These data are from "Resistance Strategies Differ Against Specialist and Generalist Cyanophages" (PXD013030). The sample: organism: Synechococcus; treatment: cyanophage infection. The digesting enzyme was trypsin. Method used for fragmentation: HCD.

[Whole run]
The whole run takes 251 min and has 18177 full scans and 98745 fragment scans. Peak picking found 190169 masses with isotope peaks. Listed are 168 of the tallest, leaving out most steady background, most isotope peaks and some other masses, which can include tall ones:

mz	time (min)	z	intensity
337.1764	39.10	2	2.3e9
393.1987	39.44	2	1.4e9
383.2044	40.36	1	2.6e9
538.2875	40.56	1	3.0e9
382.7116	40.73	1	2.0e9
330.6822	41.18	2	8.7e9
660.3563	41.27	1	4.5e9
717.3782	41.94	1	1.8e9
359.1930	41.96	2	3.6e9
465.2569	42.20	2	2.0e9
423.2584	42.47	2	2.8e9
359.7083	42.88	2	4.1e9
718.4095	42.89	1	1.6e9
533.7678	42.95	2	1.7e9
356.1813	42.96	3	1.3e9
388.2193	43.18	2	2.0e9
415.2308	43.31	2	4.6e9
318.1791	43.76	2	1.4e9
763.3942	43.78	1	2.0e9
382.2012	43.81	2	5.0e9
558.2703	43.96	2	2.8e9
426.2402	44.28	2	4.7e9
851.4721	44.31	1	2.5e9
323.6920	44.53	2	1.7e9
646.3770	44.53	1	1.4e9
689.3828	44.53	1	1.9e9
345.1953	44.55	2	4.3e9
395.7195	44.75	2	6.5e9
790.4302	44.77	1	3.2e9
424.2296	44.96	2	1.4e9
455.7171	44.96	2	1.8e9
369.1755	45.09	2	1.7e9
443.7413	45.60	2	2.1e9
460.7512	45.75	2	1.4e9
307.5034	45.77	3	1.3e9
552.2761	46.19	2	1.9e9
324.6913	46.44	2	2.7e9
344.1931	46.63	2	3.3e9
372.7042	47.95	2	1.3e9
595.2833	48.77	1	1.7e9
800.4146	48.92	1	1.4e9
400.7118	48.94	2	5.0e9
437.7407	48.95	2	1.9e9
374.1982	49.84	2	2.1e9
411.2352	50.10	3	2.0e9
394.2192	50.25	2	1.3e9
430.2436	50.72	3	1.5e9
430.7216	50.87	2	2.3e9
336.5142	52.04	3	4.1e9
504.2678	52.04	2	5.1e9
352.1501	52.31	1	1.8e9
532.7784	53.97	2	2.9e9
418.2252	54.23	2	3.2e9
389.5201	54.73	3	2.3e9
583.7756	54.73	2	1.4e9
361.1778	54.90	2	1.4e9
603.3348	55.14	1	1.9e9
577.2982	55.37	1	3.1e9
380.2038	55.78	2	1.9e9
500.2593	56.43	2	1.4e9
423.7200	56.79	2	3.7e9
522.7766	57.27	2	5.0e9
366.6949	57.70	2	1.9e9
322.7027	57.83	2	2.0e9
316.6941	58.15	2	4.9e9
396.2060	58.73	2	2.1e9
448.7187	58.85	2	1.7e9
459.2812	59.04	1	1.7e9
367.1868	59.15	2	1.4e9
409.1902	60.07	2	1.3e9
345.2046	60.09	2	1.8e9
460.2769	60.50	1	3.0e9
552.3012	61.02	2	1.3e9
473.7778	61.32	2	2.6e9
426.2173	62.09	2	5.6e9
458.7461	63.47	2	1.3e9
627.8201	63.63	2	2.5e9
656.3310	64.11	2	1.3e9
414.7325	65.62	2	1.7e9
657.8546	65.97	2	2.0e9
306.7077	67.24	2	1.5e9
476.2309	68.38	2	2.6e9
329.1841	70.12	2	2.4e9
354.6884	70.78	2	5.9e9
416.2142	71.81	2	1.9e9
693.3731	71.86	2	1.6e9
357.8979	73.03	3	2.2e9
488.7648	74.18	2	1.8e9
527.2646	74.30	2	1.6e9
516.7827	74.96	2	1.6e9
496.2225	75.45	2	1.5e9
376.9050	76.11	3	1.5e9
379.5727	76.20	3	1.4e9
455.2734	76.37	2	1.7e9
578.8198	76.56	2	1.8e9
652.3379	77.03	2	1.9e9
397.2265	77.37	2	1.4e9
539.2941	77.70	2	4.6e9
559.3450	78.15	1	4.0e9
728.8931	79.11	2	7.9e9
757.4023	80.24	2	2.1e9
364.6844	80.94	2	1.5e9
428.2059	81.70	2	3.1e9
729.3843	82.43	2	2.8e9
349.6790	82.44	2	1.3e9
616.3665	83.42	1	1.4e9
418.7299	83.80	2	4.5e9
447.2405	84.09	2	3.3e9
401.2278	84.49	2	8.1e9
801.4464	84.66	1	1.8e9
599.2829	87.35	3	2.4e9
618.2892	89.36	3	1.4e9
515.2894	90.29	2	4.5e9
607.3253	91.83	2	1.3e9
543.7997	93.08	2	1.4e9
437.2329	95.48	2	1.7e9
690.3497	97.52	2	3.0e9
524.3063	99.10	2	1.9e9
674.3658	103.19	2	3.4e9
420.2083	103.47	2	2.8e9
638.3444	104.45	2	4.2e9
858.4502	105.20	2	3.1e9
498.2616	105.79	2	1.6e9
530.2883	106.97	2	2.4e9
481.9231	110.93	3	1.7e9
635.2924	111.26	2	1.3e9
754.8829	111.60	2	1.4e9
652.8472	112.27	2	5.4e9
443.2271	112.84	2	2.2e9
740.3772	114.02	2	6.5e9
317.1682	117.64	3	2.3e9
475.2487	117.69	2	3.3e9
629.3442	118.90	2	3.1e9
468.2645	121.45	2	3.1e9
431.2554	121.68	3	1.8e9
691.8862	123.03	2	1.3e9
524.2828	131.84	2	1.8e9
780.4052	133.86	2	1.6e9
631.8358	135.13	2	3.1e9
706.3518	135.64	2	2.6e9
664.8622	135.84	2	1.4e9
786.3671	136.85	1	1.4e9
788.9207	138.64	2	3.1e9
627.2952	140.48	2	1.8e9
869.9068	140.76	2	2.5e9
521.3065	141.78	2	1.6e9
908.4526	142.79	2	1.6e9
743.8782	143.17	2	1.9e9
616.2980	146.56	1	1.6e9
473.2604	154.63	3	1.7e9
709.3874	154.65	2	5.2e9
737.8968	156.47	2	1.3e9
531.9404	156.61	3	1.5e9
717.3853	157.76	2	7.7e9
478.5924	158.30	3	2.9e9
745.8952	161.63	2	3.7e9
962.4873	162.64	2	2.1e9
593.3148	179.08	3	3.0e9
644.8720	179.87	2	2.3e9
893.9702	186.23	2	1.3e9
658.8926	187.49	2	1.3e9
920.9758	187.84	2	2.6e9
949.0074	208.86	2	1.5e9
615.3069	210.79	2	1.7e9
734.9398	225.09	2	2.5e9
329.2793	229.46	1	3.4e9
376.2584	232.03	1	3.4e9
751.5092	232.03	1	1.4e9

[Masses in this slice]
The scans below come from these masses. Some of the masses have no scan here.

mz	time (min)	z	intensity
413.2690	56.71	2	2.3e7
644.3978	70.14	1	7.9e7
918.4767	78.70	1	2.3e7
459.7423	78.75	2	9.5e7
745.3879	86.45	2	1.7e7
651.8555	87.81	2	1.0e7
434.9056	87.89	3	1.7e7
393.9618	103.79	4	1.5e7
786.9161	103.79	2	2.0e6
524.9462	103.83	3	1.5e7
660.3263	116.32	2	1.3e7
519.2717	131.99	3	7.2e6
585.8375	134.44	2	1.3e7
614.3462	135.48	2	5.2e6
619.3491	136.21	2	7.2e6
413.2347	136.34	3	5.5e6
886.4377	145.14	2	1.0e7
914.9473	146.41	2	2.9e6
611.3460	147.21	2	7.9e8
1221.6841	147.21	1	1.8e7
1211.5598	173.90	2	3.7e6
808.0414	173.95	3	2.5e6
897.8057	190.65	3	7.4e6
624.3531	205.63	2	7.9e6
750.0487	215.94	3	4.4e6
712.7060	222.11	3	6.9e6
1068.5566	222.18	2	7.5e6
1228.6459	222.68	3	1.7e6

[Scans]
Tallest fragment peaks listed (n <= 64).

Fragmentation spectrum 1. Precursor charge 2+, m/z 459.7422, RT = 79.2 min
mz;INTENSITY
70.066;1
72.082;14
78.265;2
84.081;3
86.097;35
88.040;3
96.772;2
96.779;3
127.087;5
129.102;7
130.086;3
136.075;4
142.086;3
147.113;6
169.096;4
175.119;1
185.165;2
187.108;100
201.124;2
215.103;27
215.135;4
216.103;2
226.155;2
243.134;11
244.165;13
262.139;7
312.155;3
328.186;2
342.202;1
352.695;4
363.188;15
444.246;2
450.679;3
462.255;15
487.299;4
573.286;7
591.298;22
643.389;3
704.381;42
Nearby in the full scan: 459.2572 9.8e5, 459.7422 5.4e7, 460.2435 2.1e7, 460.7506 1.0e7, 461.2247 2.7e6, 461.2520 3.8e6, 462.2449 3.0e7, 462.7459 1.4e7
Suggested sequence: DVIEVTDK, probability 0.99
Labelled peaks:
V immonium 72.082
K-17 immonium 84.081
L/I immonium 86.097
a1 88.040
y1-18 129.102
y1-17 130.086
y1 147.113
a2 187.108
int. VT 201.124
b2 215.103
int. IE 243.134
y2 262.139
b3 328.186
int. VIE 342.202
y6^2+ 352.695
y3 363.188
y4-18 444.246
y4 462.255
y5-18 573.286
y5 591.298
y6 704.381

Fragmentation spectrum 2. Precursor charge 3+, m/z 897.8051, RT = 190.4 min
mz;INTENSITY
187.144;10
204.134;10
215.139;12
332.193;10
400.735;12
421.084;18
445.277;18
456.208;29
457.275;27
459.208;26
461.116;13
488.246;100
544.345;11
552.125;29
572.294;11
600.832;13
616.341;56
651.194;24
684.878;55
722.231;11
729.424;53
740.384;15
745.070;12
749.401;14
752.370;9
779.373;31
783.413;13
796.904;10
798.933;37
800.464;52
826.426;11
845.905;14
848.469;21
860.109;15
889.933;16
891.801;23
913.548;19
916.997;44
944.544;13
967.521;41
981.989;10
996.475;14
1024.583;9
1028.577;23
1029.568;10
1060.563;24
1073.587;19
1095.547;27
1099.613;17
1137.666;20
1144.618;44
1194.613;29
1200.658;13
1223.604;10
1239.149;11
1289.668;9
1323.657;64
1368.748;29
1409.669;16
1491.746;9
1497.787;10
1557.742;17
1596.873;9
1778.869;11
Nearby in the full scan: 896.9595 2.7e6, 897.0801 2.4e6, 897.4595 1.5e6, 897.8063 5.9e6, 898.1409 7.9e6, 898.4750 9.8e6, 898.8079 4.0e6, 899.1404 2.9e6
Suggested sequence: ITEDLWTHVVEPATADLALKPSRE, probability 0.99
Labelled peaks:
a2 187.144
b2 215.139
y7^2+ 400.735
int. PATAD 456.208
y8^2+ 457.275
b4 459.208
y4 488.246
b5 572.294
y11^2+ 600.832
y5 616.341
y13^2+ 684.878
y6 729.424
y14^2+ 749.401
y21^3+ 783.413
b14^2+ 796.904
y15^2+ 798.933
y7 800.464
y22^3+ 826.426
y16^2+ 848.469
y23^3+ 860.109
b16^2+ 889.933
prec-18^3+ 891.801
y8 913.548
y17^2+ 916.997
y18^2+ 967.521
b18^2+ 981.989
b8 996.475
y9 1028.577
y19^2+ 1060.563
b9 1095.547
y10 1099.613
b10 1194.613
y11 1200.658
y22^2+ 1239.149
y23^2+ 1289.668
b11 1323.657
y13 1368.748
b13 1491.746
y14 1497.787
y15 1596.873
b16 1778.869

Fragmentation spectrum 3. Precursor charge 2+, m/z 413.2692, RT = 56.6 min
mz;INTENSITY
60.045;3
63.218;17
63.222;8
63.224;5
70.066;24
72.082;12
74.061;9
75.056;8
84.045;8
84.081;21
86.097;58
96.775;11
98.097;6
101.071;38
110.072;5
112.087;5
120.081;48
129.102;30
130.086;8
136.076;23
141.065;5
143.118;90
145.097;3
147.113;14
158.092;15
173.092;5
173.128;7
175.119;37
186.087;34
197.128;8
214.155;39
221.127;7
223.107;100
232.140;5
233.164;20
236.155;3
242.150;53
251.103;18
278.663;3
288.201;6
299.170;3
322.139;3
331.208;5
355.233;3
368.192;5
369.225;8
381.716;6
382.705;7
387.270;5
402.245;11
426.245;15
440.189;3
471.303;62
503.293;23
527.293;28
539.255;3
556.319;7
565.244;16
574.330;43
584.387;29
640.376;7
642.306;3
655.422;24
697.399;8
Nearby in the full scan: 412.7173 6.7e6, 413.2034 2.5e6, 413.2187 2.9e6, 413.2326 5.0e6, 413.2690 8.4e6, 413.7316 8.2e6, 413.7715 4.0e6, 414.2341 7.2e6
Suggested sequence: [+57.0215]-IAIPAKR, probability 0.75
Labelled peaks:
P immonium 70.066
K-17 immonium 84.081
L/I immonium 86.097
R-17 immonium 112.087
a1 143.118
y1-17 158.092
y1 175.119
a2 214.155
y4^2+ 236.155
b2 242.150
b3 355.233
y4 471.303
y5 584.387
y6 655.422

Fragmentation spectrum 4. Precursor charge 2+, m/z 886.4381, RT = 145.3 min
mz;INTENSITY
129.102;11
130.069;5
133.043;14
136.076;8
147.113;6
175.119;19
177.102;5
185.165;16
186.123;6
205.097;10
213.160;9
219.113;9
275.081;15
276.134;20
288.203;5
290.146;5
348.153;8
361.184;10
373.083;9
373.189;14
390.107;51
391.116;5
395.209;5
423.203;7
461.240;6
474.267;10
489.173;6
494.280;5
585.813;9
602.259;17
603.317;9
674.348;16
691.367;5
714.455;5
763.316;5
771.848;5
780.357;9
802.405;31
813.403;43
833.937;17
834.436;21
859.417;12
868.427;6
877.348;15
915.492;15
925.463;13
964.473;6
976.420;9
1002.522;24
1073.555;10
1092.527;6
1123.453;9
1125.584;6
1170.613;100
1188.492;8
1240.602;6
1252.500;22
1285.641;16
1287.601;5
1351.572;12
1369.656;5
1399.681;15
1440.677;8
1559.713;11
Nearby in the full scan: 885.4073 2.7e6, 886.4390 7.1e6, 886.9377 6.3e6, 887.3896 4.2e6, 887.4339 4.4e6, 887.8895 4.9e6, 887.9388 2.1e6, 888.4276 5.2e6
Suggested sequence: LVC[+57.0215]NDPASIQAELADR, probability 0.99
Labelled peaks:
C(cam) immonium 133.043
y1 175.119
a2 185.165
b2 213.160
int. C[+57.0215]N 275.081
y2 290.146
y3 361.184
b3 373.189
int. C[+57.0215]ND 390.107
y4 474.267
int. VC[+57.0215]ND 489.173
y11^2+ 585.813
b5 602.259
y6 674.348
y14-17^2+ 771.848
y14^2+ 780.357
y7 802.405
y8 915.492
y9 1002.522
y10 1073.555
y11 1170.613
y12 1285.641
y13 1399.681
y14 1559.713
Looks chimeric with: GFAFVEM[+15.9949]VNDEDEQK/2 at m/z 887.39, with y1 147.113, b2 205.097, b3 276.134, b4 423.203, y6 763.316, y7 877.348, y8 976.420, y9 1123.453, y10 1252.500, y11 1351.572

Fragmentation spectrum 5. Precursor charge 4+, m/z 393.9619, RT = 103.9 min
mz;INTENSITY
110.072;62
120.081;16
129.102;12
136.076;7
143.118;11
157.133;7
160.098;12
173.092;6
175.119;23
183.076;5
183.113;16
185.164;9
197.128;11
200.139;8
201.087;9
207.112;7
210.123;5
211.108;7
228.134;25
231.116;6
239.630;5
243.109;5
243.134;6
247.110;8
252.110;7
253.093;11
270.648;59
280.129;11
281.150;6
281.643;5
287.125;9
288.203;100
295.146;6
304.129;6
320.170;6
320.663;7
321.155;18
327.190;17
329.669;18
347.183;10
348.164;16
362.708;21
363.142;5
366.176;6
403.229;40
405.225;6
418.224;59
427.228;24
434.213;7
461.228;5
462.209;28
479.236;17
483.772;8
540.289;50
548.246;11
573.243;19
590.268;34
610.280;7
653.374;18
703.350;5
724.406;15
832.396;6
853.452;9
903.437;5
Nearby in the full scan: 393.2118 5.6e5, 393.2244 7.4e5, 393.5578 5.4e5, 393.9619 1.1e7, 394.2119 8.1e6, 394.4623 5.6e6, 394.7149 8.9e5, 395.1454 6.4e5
Suggested sequence: QVHNQLEALHDLR, probability 0.99
Labelled peaks:
H immonium 110.072
int. EA-28 173.092
y1 175.119
int. EA-18 183.076
a2 200.139
int. EA 201.087
b2-18 210.123
b2-17 211.108
b2 228.134
b4-18^2+ 231.116
int. NQ 243.109
int. LE 243.134
int. HN 252.110
int. HD 253.093
y4^2+ 270.648
y2 288.203
b5-18^2+ 295.146
y5^2+ 327.190
b3-18 347.183
b3-17 348.164
y6^2+ 362.708
int. LHD 366.176
y3 403.229
y7-18^2+ 418.224
y7^2+ 427.228
b4-18 461.228
b4-17 462.209
b4 479.236
y8^2+ 483.772
y4 540.289
b5-17 590.268
y5 653.374
b6-17 703.350
y6 724.406
b7-17 832.396
y7 853.452
b8-17 903.437

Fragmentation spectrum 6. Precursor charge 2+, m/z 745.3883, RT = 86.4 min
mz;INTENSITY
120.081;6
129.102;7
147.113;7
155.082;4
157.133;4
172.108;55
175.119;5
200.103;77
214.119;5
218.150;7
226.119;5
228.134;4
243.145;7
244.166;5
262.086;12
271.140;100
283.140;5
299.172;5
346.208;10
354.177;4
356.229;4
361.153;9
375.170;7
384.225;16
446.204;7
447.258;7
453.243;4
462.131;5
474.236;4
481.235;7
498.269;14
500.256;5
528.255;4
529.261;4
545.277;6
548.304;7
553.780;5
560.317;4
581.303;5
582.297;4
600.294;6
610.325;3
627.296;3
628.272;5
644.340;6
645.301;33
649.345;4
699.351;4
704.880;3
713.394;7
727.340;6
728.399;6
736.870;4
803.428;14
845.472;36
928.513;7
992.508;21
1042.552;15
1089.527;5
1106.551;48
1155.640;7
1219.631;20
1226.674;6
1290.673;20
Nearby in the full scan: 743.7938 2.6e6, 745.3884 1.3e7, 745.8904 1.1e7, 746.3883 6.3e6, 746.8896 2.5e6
Suggested sequence: [+57.0215]-AAALNM[+15.9949]VPTTTGAAK, probability 0.60
Labelled peaks:
y1-18 129.102
y1 147.113
a2 172.108
b2 200.103
y2 218.150
int. LN 228.134
a3 243.145
int. NM[+15.9949] 262.086
b3 271.140
int. ALN 299.172
y4 346.208
a4 356.229
int. NM[+15.9949]V 361.153
int. LNM[+15.9949] 375.170
b4 384.225
int. ALNM[+15.9949] 446.204
y5 447.258
int. LNM[+15.9949]V 474.236
b5 498.269
int. PTTTGA 529.261
y6 548.304
y11^2+ 553.780
b6-64 581.303
y12^2+ 610.325
b6-18 627.296
b6-17 628.272
b6 645.301
y7 649.345
b7-17 727.340
y8-18 728.399
prec-17^2+ 736.870
y9 845.472
y10-64 928.513
y10 992.508
y11-64 1042.552
y11-17 1089.527
y11 1106.551
y12-64 1155.640
y12 1219.631
y13-64 1226.674
y13 1290.673

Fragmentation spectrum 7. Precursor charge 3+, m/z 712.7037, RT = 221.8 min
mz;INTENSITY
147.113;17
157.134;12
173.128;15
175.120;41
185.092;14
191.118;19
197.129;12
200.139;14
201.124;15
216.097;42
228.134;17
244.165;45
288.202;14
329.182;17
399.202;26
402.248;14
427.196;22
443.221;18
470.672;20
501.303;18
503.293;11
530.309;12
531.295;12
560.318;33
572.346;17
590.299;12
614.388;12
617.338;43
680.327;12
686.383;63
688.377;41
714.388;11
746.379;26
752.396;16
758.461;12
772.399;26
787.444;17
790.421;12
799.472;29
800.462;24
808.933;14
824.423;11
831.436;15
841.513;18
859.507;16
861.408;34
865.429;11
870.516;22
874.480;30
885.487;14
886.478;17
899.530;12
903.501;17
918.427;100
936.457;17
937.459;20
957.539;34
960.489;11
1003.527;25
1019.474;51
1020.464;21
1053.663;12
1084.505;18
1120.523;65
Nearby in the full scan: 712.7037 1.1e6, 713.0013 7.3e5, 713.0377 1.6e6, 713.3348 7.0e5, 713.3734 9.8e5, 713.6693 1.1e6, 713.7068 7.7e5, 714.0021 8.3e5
Suggested sequence: TNLNFLSLITTGDESQNIR, probability 0.99
Labelled peaks:
y1 175.120
b2 216.097
y2 288.202
b3 329.182
y3 402.248
b4 443.221
y4 530.309
b5 590.299
y5 617.338
y6 746.379
b7-18 772.399
b7 790.421
y7 861.408
b8-18 885.487
b8-17 886.478
b8 903.501
y8 918.427
y9 1019.474
y10 1120.523

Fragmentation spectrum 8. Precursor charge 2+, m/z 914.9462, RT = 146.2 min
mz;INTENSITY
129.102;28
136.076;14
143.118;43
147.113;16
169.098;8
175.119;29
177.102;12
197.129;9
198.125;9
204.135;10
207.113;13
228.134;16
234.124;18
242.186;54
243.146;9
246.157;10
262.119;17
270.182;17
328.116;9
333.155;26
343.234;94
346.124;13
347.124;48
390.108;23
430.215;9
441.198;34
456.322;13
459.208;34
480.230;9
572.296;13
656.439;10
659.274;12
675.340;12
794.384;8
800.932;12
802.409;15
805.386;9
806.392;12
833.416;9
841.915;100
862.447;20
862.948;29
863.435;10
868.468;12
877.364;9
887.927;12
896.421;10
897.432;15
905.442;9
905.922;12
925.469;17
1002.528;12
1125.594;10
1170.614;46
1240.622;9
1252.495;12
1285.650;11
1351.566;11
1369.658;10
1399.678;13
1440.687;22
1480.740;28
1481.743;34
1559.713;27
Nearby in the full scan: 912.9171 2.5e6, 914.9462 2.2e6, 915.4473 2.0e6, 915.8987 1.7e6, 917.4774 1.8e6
Suggested sequence: [+57.0215]-LVC[+57.0215]NDPASIQAELADR, probability 0.35
Labelled peaks:
a1 143.118
y1 175.119
a2 242.186
b2 270.182
int. C[+57.0215]ND 390.108
b3 430.215
b5 659.274
y7 802.409
y9 1002.528
y11 1170.614
y12 1285.650
y13 1399.678
y14 1559.713

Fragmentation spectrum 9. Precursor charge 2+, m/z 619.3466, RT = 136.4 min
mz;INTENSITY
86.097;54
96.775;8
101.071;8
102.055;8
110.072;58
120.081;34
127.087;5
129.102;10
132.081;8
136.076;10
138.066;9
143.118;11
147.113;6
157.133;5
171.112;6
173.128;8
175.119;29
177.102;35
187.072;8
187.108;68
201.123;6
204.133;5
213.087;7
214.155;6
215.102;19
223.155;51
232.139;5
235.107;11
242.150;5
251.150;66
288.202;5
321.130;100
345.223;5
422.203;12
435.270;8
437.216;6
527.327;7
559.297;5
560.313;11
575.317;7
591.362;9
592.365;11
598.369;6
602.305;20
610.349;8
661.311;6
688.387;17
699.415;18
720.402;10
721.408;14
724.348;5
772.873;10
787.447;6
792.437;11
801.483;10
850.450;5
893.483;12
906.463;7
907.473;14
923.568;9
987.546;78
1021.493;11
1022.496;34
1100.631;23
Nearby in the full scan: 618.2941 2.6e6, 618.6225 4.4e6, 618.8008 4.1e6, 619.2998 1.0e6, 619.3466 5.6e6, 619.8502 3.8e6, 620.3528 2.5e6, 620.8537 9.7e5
Suggested sequence: HLGELLALSER, probability 0.99
Labelled peaks:
L/I immonium 86.097
E immonium 102.055
H immonium 110.072
y1 175.119
a2 223.155
b2 251.150
b4 437.216
y5 575.317
prec-18^2+ 610.349
y7 801.483
y9 987.546
y10 1100.631
Looks chimeric with: DVDGEEGVFLR/2 at m/z 618.30, with b2 215.102, y2 288.202, y3 435.270, y5 591.362, y6 720.402, y8 906.463, y9 1021.493

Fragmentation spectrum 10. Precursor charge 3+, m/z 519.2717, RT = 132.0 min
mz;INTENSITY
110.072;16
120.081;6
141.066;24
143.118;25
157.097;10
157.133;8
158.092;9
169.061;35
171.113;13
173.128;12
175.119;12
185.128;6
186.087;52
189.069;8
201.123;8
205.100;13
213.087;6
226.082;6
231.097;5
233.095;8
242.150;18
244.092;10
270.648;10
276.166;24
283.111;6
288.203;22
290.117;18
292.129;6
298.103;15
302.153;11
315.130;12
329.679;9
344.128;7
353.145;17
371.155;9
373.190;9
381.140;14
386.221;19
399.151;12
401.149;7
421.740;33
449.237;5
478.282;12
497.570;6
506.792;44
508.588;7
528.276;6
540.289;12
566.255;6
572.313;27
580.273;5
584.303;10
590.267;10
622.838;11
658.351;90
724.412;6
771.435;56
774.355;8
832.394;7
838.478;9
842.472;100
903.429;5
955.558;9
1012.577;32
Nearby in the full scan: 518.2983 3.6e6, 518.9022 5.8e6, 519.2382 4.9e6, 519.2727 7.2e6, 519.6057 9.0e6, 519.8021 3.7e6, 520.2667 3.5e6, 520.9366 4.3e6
Against scan 5, this peptide measures about 17.03 Da lighter. The peaks in common include scan 5's y1, y2, y4, y4^2+ and y6.
Suggested sequence: [-17.0265]-QVHNQLEALHDLR, probability 0.90
Labelled peaks:
H immonium 110.072
y1-17 158.092
y1 175.119
y4^2+ 270.648
y2 288.203
y11^3+ 449.237
y4 540.289
b5 590.267
y6 724.412
b7 832.394
b8 903.429

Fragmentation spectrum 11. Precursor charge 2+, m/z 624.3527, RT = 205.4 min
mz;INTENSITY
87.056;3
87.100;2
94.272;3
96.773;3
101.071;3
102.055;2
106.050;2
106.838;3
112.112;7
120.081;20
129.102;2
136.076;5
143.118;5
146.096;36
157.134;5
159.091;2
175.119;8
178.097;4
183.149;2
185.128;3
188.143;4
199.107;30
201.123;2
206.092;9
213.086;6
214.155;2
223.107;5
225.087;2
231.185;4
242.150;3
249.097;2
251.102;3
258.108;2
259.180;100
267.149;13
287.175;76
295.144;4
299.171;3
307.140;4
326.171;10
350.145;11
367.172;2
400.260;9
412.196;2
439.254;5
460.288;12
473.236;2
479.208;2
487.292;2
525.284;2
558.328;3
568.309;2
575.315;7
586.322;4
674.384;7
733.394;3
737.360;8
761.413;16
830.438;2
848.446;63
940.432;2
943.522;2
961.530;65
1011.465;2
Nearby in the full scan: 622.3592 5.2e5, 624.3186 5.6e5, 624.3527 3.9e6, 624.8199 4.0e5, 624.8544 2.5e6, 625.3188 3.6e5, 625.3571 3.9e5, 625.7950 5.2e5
Suggested sequence: [+26.0157]-IFISSVDSVVR, probability 0.75
Labelled peaks:
a1 112.112
F immonium 120.081
y1 175.119
int. IS 201.123
a2 259.180
b2 287.175
b3 400.260
y4 460.288
b4 487.292
y5 575.315
y6 674.384
y7 761.413
y8-18 830.438
y8 848.446
y9-18 943.522
y9 961.530

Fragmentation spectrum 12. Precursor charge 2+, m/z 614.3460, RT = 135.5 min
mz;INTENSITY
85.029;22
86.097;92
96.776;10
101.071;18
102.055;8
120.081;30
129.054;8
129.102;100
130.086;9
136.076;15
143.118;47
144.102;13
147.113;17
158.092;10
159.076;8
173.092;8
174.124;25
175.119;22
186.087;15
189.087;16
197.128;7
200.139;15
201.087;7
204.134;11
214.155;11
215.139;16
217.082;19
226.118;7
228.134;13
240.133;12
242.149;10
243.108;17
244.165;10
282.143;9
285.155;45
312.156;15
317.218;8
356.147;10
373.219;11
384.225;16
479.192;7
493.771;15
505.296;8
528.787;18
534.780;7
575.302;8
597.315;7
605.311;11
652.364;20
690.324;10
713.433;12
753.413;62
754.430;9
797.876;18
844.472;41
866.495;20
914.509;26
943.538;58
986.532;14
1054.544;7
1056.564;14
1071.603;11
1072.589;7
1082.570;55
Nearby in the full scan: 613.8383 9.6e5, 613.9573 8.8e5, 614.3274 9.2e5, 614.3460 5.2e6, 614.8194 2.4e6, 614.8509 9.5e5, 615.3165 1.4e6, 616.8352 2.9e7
Suggested sequence: [+57.0215]-VQVMVQLPTR, probability 0.85
Labelled peaks:
L/I immonium 86.097
Q immonium 101.071
a1 129.102
y1-17 158.092
y1 175.119
b2 285.155
y3 373.219
b3 384.225
y6 713.433
y7 844.472
y8 943.538
y9 1071.603

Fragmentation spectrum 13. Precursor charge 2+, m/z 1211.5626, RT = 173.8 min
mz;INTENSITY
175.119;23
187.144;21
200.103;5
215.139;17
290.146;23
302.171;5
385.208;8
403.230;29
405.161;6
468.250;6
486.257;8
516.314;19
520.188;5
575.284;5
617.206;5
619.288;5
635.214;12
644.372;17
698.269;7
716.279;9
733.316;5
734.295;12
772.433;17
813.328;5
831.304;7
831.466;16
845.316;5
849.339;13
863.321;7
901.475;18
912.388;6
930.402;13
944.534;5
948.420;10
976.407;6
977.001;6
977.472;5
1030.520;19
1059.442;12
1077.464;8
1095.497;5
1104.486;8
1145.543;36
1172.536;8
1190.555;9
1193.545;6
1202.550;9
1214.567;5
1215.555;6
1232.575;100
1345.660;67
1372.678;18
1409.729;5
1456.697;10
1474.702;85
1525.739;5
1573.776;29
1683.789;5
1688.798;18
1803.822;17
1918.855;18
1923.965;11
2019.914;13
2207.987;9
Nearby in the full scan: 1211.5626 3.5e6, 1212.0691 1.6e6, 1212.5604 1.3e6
Suggested sequence: TISTTDDDVELSDEEQQLLDR, probability 0.99
Labelled peaks:
y1 175.119
a2 187.144
b2 215.139
y2 290.146
b3 302.171
b4-18 385.208
y3 403.230
int. STTD 405.161
b5-18 486.257
y4 516.314
b6 619.288
y5 644.372
y6 772.433
b8 849.339
y7 901.475
b9-18 930.402
b9 948.420
y8 1030.520
b10-18 1059.442
b10 1077.464
y19-18^2+ 1095.497
y19^2+ 1104.486
y9 1145.543
b11-18 1172.536
prec-18^2+ 1202.550
y10-18 1214.567
y10-17 1215.555
y10 1232.575
y11 1345.660
y12-18 1456.697
y12 1474.702
y13 1573.776
y14 1688.798
y15 1803.822
y16 1918.855
y19 2207.987

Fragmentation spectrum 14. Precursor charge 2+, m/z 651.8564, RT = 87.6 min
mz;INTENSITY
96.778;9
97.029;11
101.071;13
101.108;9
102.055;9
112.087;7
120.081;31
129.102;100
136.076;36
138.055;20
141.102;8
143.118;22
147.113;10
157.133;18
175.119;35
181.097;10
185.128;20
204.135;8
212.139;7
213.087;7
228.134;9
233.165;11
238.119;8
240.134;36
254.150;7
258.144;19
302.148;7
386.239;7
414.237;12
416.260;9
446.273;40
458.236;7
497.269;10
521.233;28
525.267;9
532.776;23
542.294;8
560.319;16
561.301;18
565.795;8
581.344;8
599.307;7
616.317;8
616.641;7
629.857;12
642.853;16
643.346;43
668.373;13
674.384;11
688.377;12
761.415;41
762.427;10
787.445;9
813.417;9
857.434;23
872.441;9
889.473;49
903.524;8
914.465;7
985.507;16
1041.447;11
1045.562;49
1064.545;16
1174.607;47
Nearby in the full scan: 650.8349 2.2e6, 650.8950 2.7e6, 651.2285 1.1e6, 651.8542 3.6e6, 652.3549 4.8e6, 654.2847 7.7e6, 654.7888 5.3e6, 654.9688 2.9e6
Suggested sequence: KEGVQSIDALSR, probability 0.99
Labelled peaks:
Q immonium 101.071
a1 101.108
E immonium 102.055
R-17 immonium 112.087
int. AL-28 157.133
y1 175.119
int. AL 185.128
int. VQ 228.134
b2-18 240.134
b2 258.144
a4 386.239
b4 414.237
y4 446.273
b5-17 525.267
b5 542.294
y5 561.301
prec-18^2+ 642.853
prec-17^2+ 643.346
y6 674.384
y7 761.415
b8 857.434
y8-17 872.441
y8 889.473
y10 1045.562
y11 1174.607

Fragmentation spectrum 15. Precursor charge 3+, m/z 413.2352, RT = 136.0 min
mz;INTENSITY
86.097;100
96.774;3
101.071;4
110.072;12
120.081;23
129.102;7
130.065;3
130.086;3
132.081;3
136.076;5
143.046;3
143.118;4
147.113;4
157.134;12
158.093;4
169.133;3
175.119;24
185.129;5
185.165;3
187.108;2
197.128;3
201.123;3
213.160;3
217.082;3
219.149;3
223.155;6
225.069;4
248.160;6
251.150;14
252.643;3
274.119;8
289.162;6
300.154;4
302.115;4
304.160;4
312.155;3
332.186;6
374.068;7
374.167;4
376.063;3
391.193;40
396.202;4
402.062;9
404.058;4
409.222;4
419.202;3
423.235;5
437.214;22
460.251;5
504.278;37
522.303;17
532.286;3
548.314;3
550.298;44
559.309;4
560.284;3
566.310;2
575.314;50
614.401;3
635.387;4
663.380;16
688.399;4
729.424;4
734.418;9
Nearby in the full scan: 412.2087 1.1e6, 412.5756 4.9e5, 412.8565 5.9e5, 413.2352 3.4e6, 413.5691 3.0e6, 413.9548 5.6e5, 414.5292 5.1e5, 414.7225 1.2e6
Same neutral mass as scan 9, in a different charge state and at about the same time. Shared peaks include that scan's b2, b4, y1 and y5.
Suggested sequence: HLGELLALSER, probability 0.99
Labelled peaks:
L/I immonium 86.097
H immonium 110.072
int. LA-28 157.134
y1-17 158.093
y1 175.119
int. LA 185.129
int. LS 201.123
int. SE 217.082
a2 223.155
b2 251.150
y4^2+ 252.643
int. LGE 300.154
y2 304.160
y3-17 374.167
y3 391.193
a4 409.222
b4-18 419.202
b4 437.214
y4 504.278
a5 522.303
b5 550.298
y5 575.314
a6 635.387
b6 663.380
y6 688.399
b7 734.418

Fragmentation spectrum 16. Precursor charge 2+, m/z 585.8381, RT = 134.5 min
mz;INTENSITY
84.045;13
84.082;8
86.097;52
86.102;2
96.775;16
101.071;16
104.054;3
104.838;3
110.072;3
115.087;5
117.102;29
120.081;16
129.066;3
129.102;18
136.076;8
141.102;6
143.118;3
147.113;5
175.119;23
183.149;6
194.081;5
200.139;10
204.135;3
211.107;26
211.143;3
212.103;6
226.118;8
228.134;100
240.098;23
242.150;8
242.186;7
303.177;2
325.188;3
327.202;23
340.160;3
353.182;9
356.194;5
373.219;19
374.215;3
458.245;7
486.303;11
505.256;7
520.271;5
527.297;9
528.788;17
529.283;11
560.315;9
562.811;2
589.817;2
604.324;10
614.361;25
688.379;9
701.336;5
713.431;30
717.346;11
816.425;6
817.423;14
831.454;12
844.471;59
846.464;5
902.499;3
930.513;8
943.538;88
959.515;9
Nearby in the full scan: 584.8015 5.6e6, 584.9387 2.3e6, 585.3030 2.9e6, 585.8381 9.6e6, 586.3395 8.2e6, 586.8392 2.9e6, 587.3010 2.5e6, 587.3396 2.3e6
Compared with scan 12, the neutral mass is about 57.02 Da lighter. The peaks in common include that scan's y1, y3, y6, y7 and y8. Moved by the same mass: that scan's b2 to 228.134, b3 to 327.202.
Suggested sequence: VQVMVQLPTR, probability 0.99
Labelled peaks:
Q-17 immonium 84.045
L/I immonium 86.097
Q immonium 101.071
M immonium 104.054
y1 175.119
int. LP-28 183.149
a2 200.139
b2-17 211.107
int. LP 211.143
b2 228.134
int. QL 242.150
b3 327.202
y3-17 356.194
y3 373.219
b4 458.245
y4 486.303
y9-18^2+ 527.297
y5 614.361
y6 713.431
y7 844.471
y8 943.538

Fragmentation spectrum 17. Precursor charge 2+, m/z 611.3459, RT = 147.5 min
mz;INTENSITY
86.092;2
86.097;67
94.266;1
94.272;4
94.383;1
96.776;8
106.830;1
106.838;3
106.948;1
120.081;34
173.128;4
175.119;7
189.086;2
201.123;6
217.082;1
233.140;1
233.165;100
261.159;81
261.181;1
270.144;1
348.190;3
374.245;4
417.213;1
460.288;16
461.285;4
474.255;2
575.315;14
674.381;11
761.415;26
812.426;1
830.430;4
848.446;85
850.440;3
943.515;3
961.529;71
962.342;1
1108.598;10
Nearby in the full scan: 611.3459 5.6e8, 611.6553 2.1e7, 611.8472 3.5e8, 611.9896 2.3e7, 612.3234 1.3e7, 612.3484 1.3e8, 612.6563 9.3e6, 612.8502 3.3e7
Suggested sequence: IFISSVDSVVR, probability 0.99
Labelled peaks:
L/I immonium 86.097
F immonium 120.081
int. IS-28 173.128
y1 175.119
int. IS 201.123
a2 233.165
b2 261.159
int. FIS 348.190
b3 374.245
y4 460.288
y5 575.315
y6 674.381
y7 761.415
y8-18 830.430
y8 848.446
y9-18 943.515
y9 961.529
y10 1108.598

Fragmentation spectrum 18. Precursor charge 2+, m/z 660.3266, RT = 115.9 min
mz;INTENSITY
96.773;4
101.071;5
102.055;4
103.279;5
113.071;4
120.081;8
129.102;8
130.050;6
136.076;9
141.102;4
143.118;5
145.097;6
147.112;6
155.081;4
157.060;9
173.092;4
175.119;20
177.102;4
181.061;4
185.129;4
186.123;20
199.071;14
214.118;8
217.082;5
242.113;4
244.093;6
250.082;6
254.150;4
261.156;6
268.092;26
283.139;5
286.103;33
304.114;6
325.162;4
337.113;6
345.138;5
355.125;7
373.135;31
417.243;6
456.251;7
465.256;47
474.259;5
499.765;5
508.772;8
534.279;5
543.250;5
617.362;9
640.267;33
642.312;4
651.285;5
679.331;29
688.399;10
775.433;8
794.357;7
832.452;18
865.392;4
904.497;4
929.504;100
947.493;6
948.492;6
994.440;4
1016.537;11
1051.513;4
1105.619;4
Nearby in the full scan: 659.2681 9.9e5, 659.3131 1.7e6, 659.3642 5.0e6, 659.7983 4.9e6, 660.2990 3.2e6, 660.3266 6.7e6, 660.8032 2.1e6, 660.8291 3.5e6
Suggested sequence: [+42.0106]-SSSSPGSASLLER, probability 0.99
Labelled peaks:
a1 102.055
b1 130.050
int. PG 155.081
y1 175.119
b2-18 199.071
b2 217.082
int. SPG 242.113
b3-18 286.103
b3 304.114
b4-18 373.135
y3 417.243
y9-18^2+ 456.251
y9^2+ 465.256
y10-18^2+ 499.765
y10^2+ 508.772
y5 617.362
y6 688.399
y7 775.433
y8 832.452
y9 929.504
y10 1016.537

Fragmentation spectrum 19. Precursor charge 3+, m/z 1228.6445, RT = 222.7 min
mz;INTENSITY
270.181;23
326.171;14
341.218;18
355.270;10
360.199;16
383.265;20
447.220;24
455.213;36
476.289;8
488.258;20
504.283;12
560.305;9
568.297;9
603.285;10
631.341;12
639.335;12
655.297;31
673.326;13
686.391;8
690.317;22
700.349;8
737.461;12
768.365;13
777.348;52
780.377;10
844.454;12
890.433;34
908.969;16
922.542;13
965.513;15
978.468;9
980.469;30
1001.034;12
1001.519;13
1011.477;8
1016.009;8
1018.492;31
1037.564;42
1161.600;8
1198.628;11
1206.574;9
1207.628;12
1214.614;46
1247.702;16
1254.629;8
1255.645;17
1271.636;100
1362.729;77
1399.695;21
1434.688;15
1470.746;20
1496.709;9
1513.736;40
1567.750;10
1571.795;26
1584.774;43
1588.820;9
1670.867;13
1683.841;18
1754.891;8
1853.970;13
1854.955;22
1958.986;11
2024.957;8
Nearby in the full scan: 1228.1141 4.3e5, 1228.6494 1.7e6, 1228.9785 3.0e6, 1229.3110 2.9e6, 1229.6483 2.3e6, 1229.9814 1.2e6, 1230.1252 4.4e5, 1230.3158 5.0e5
Suggested sequence: LGVLPGSLNADPLDPEVELAVANQGPVQLSSDQGQR, probability 0.90
Labelled peaks:
b3 270.181
int. DPL 326.171
int. VQL 341.218
a4 355.270
y3 360.199
b4 383.265
int. LDPE 455.213
y4 488.258
int. PEVEL 568.297
y5 603.285
int. PEVELA 639.335
y6 690.317
y13^2+ 700.349
b8 737.461
y7 777.348
y8 890.433
b10 922.542
y9 1018.492
b11 1037.564
y11 1214.614
b13 1247.702
y12 1271.636
b14 1362.729
y13 1399.695
y14-17 1496.709
y14 1513.736
y15-17 1567.750
b16-17 1571.795
y15 1584.774
b16 1588.820
b17-17 1670.867
y16 1683.841
y17 1754.891

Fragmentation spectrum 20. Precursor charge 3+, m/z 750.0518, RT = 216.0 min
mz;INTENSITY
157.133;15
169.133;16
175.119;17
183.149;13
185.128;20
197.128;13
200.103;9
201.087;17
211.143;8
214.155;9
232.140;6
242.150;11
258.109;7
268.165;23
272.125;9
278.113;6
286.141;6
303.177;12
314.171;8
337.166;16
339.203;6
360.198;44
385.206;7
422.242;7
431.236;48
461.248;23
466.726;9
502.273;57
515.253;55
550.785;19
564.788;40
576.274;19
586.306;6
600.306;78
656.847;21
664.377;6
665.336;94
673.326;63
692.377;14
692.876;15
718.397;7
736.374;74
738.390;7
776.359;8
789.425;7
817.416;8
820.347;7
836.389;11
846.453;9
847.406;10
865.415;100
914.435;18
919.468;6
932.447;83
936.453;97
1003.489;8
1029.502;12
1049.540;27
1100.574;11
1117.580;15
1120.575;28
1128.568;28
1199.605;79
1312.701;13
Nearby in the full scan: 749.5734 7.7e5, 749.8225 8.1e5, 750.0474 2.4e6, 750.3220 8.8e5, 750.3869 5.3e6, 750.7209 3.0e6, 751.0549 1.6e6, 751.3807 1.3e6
Suggested sequence: GVIREDFDPVAIAEAYAAGGAR, probability 0.99
Labelled peaks:
int. AI-28 157.133
int. PV-28 169.133
y1 175.119
int. AI 185.128
int. PV 197.128
int. AAG 200.103
int. AE 201.087
int. PVA 268.165
int. AEA 272.125
y3 303.177
int. IAE 314.171
y4 360.198
int. AIAE 385.206
y5 431.236
b8^2+ 466.726
y6 502.273
b9^2+ 515.253
b10^2+ 564.788
b11^2+ 600.306
b12^2+ 656.847
y7 665.336
y8 736.374
a7 789.425
b7 817.416
y17^2+ 847.406
y9 865.415
b8-18 914.435
b8 932.447
y10 936.453
b9 1029.502
y11 1049.540
a10 1100.574
y12 1120.575
b10 1128.568
b11 1199.605
b12 1312.701

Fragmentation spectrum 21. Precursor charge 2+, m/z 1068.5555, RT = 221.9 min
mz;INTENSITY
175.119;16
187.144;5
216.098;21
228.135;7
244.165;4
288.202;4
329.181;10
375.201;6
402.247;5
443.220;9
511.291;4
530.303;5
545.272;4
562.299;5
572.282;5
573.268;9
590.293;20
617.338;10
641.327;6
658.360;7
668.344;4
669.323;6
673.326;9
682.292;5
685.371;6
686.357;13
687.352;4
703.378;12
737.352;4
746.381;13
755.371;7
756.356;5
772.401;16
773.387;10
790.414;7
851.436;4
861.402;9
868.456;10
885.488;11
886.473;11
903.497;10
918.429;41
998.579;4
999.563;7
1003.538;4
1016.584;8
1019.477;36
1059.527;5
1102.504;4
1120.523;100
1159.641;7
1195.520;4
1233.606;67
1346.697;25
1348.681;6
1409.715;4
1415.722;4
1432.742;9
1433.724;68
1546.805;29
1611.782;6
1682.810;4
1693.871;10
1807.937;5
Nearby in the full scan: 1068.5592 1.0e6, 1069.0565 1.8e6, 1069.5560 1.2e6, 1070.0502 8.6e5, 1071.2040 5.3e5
Same neutral mass as scan 7, at another charge and at about the same time. Shared peaks include scan 7's y3, y4, y5, y6, y7, y8, y9 and y10.
Suggested sequence: TNLNFLSLITTGDESQNIR, probability 0.99
Labelled peaks:
y1 175.119
b2 216.098
int. NL 228.135
y2 288.202
b3 329.181
int. LNF 375.201
y3 402.247
b4 443.220
y4 530.303
a5 562.299
b5-18 572.282
b5-17 573.268
b5 590.293
y5 617.338
b6-18 685.371
b6-17 686.357
b6 703.378
y6 746.381
b7-18 772.401
b7-17 773.387
b7 790.414
y7 861.402
b8-18 885.488
b8-17 886.473
b8 903.497
y8 918.429
b9-18 998.579
b9-17 999.563
b9 1016.584
y9 1019.477
y10-18 1102.504
y10 1120.523
y11 1233.606
y12 1346.697
y13-18 1415.722
y13 1433.724
y14 1546.805
y15 1693.871
y16 1807.937

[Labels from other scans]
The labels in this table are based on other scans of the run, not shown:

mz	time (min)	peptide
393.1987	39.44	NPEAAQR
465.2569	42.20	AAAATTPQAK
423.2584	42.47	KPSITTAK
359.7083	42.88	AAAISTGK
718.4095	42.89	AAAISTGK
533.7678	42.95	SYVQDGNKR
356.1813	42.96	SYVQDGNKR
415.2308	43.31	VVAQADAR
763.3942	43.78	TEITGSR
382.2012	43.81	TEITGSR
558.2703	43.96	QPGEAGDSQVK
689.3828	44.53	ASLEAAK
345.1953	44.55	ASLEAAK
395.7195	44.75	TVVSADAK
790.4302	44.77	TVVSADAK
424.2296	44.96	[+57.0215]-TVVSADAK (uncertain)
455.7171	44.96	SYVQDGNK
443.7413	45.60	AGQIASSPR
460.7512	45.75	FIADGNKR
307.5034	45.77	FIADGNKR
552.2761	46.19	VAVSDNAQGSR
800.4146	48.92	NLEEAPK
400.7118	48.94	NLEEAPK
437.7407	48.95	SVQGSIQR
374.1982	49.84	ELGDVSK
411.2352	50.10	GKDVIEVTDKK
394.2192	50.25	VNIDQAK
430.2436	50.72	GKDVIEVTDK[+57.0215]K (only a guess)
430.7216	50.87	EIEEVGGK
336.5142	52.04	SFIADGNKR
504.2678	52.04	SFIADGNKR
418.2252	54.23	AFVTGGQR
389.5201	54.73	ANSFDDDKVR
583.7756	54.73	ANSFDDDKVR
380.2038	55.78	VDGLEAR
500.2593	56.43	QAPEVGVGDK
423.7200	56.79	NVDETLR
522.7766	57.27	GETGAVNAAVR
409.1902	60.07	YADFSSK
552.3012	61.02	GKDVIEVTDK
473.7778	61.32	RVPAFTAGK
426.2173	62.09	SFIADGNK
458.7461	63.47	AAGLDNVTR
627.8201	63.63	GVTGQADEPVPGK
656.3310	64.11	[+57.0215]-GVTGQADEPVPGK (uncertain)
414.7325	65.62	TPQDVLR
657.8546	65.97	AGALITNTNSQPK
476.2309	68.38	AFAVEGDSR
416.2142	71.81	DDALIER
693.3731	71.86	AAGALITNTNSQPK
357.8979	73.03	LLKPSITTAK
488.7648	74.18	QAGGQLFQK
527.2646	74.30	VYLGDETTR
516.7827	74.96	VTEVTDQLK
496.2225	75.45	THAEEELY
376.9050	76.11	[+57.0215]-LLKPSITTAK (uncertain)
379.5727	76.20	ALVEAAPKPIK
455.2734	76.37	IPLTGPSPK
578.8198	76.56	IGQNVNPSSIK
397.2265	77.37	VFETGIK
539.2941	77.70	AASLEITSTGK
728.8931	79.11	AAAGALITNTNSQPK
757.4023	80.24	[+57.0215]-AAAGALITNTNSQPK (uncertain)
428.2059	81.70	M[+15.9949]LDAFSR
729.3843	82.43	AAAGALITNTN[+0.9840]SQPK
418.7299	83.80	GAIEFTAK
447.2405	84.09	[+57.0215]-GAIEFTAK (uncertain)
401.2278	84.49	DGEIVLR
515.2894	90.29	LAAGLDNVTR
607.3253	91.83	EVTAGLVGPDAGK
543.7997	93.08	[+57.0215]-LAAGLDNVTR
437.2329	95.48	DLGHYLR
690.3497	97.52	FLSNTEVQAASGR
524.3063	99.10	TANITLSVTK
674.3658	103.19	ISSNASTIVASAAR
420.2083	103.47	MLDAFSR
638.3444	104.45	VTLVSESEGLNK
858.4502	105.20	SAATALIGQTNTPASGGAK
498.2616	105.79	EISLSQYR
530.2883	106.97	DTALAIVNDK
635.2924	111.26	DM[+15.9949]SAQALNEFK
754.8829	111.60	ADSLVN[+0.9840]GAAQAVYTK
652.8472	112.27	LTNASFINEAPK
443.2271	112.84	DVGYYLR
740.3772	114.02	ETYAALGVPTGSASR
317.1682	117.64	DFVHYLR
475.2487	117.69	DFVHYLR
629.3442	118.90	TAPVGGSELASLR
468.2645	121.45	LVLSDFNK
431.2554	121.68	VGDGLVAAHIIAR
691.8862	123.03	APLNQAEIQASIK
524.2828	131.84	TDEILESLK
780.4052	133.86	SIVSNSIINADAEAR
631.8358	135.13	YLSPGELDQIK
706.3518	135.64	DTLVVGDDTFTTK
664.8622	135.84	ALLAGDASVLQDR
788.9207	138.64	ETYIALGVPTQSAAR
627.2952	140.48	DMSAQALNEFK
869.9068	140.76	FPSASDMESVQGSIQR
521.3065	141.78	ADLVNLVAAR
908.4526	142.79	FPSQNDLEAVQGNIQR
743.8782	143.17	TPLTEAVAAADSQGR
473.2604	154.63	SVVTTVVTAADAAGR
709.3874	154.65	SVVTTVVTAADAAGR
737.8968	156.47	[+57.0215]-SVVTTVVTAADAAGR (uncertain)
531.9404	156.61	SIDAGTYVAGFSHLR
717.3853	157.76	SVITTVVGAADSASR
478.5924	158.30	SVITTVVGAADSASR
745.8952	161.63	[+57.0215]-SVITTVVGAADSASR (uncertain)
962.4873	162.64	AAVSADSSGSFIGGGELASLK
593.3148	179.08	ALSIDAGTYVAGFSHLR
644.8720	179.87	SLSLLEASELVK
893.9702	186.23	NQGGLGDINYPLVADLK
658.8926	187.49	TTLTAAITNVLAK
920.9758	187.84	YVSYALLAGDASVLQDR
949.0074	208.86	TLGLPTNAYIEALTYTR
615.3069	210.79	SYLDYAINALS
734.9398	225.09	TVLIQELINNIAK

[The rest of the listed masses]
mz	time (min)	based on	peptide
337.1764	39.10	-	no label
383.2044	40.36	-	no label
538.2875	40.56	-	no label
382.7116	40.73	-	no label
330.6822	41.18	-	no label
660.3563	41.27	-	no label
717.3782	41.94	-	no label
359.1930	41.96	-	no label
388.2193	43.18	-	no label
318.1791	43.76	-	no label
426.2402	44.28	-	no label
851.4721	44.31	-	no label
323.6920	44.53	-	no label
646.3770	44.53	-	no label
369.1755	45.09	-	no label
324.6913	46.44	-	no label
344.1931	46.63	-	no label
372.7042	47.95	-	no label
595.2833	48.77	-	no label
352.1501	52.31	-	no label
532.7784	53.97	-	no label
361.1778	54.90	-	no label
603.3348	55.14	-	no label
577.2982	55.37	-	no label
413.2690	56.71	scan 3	[+57.0215]-IAIPAKR (uncertain)
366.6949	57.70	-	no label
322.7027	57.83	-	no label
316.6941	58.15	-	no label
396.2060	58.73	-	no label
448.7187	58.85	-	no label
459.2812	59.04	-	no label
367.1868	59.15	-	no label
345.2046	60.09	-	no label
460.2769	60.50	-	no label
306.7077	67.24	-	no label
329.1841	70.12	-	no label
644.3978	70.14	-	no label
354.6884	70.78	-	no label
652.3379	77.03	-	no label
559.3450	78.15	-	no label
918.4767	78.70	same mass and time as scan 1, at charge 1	DVIEVTDK
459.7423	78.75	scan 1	DVIEVTDK
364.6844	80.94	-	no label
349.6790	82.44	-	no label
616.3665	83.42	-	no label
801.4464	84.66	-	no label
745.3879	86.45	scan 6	[+57.0215]-AAALNM[+15.9949]VPTTTGAAK (uncertain)
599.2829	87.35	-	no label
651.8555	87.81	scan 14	KEGVQSIDALSR
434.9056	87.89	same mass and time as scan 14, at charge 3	KEGVQSIDALSR
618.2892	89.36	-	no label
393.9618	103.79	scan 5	QVHNQLEALHDLR
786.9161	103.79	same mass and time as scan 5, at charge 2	QVHNQLEALHDLR
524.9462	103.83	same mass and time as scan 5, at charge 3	QVHNQLEALHDLR
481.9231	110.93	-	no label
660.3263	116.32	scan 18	[+42.0106]-SSSSPGSASLLER
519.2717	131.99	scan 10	[-17.0265]-QVHNQLEALHDLR
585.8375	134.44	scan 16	VQVMVQLPTR
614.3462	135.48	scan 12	[+57.0215]-VQVMVQLPTR
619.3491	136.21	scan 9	HLGELLALSER
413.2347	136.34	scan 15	HLGELLALSER
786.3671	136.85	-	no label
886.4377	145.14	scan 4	LVC[+57.0215]NDPASIQAELADR
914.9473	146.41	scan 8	[+57.0215]-LVC[+57.0215]NDPASIQAELADR (only a guess)
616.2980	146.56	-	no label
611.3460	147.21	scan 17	IFISSVDSVVR
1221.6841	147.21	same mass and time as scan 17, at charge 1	IFISSVDSVVR
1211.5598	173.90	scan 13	TISTTDDDVELSDEEQQLLDR
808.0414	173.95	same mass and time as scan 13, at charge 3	TISTTDDDVELSDEEQQLLDR
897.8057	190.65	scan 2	ITEDLWTHVVEPATADLALKPSRE
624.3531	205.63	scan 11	[+26.0157]-IFISSVDSVVR (uncertain)
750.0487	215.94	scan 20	GVIREDFDPVAIAEAYAAGGAR
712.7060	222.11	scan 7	TNLNFLSLITTGDESQNIR
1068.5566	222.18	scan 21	TNLNFLSLITTGDESQNIR
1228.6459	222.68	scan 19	LGVLPGSLNADPLDPEVELAVANQGPVQLSSDQGQR
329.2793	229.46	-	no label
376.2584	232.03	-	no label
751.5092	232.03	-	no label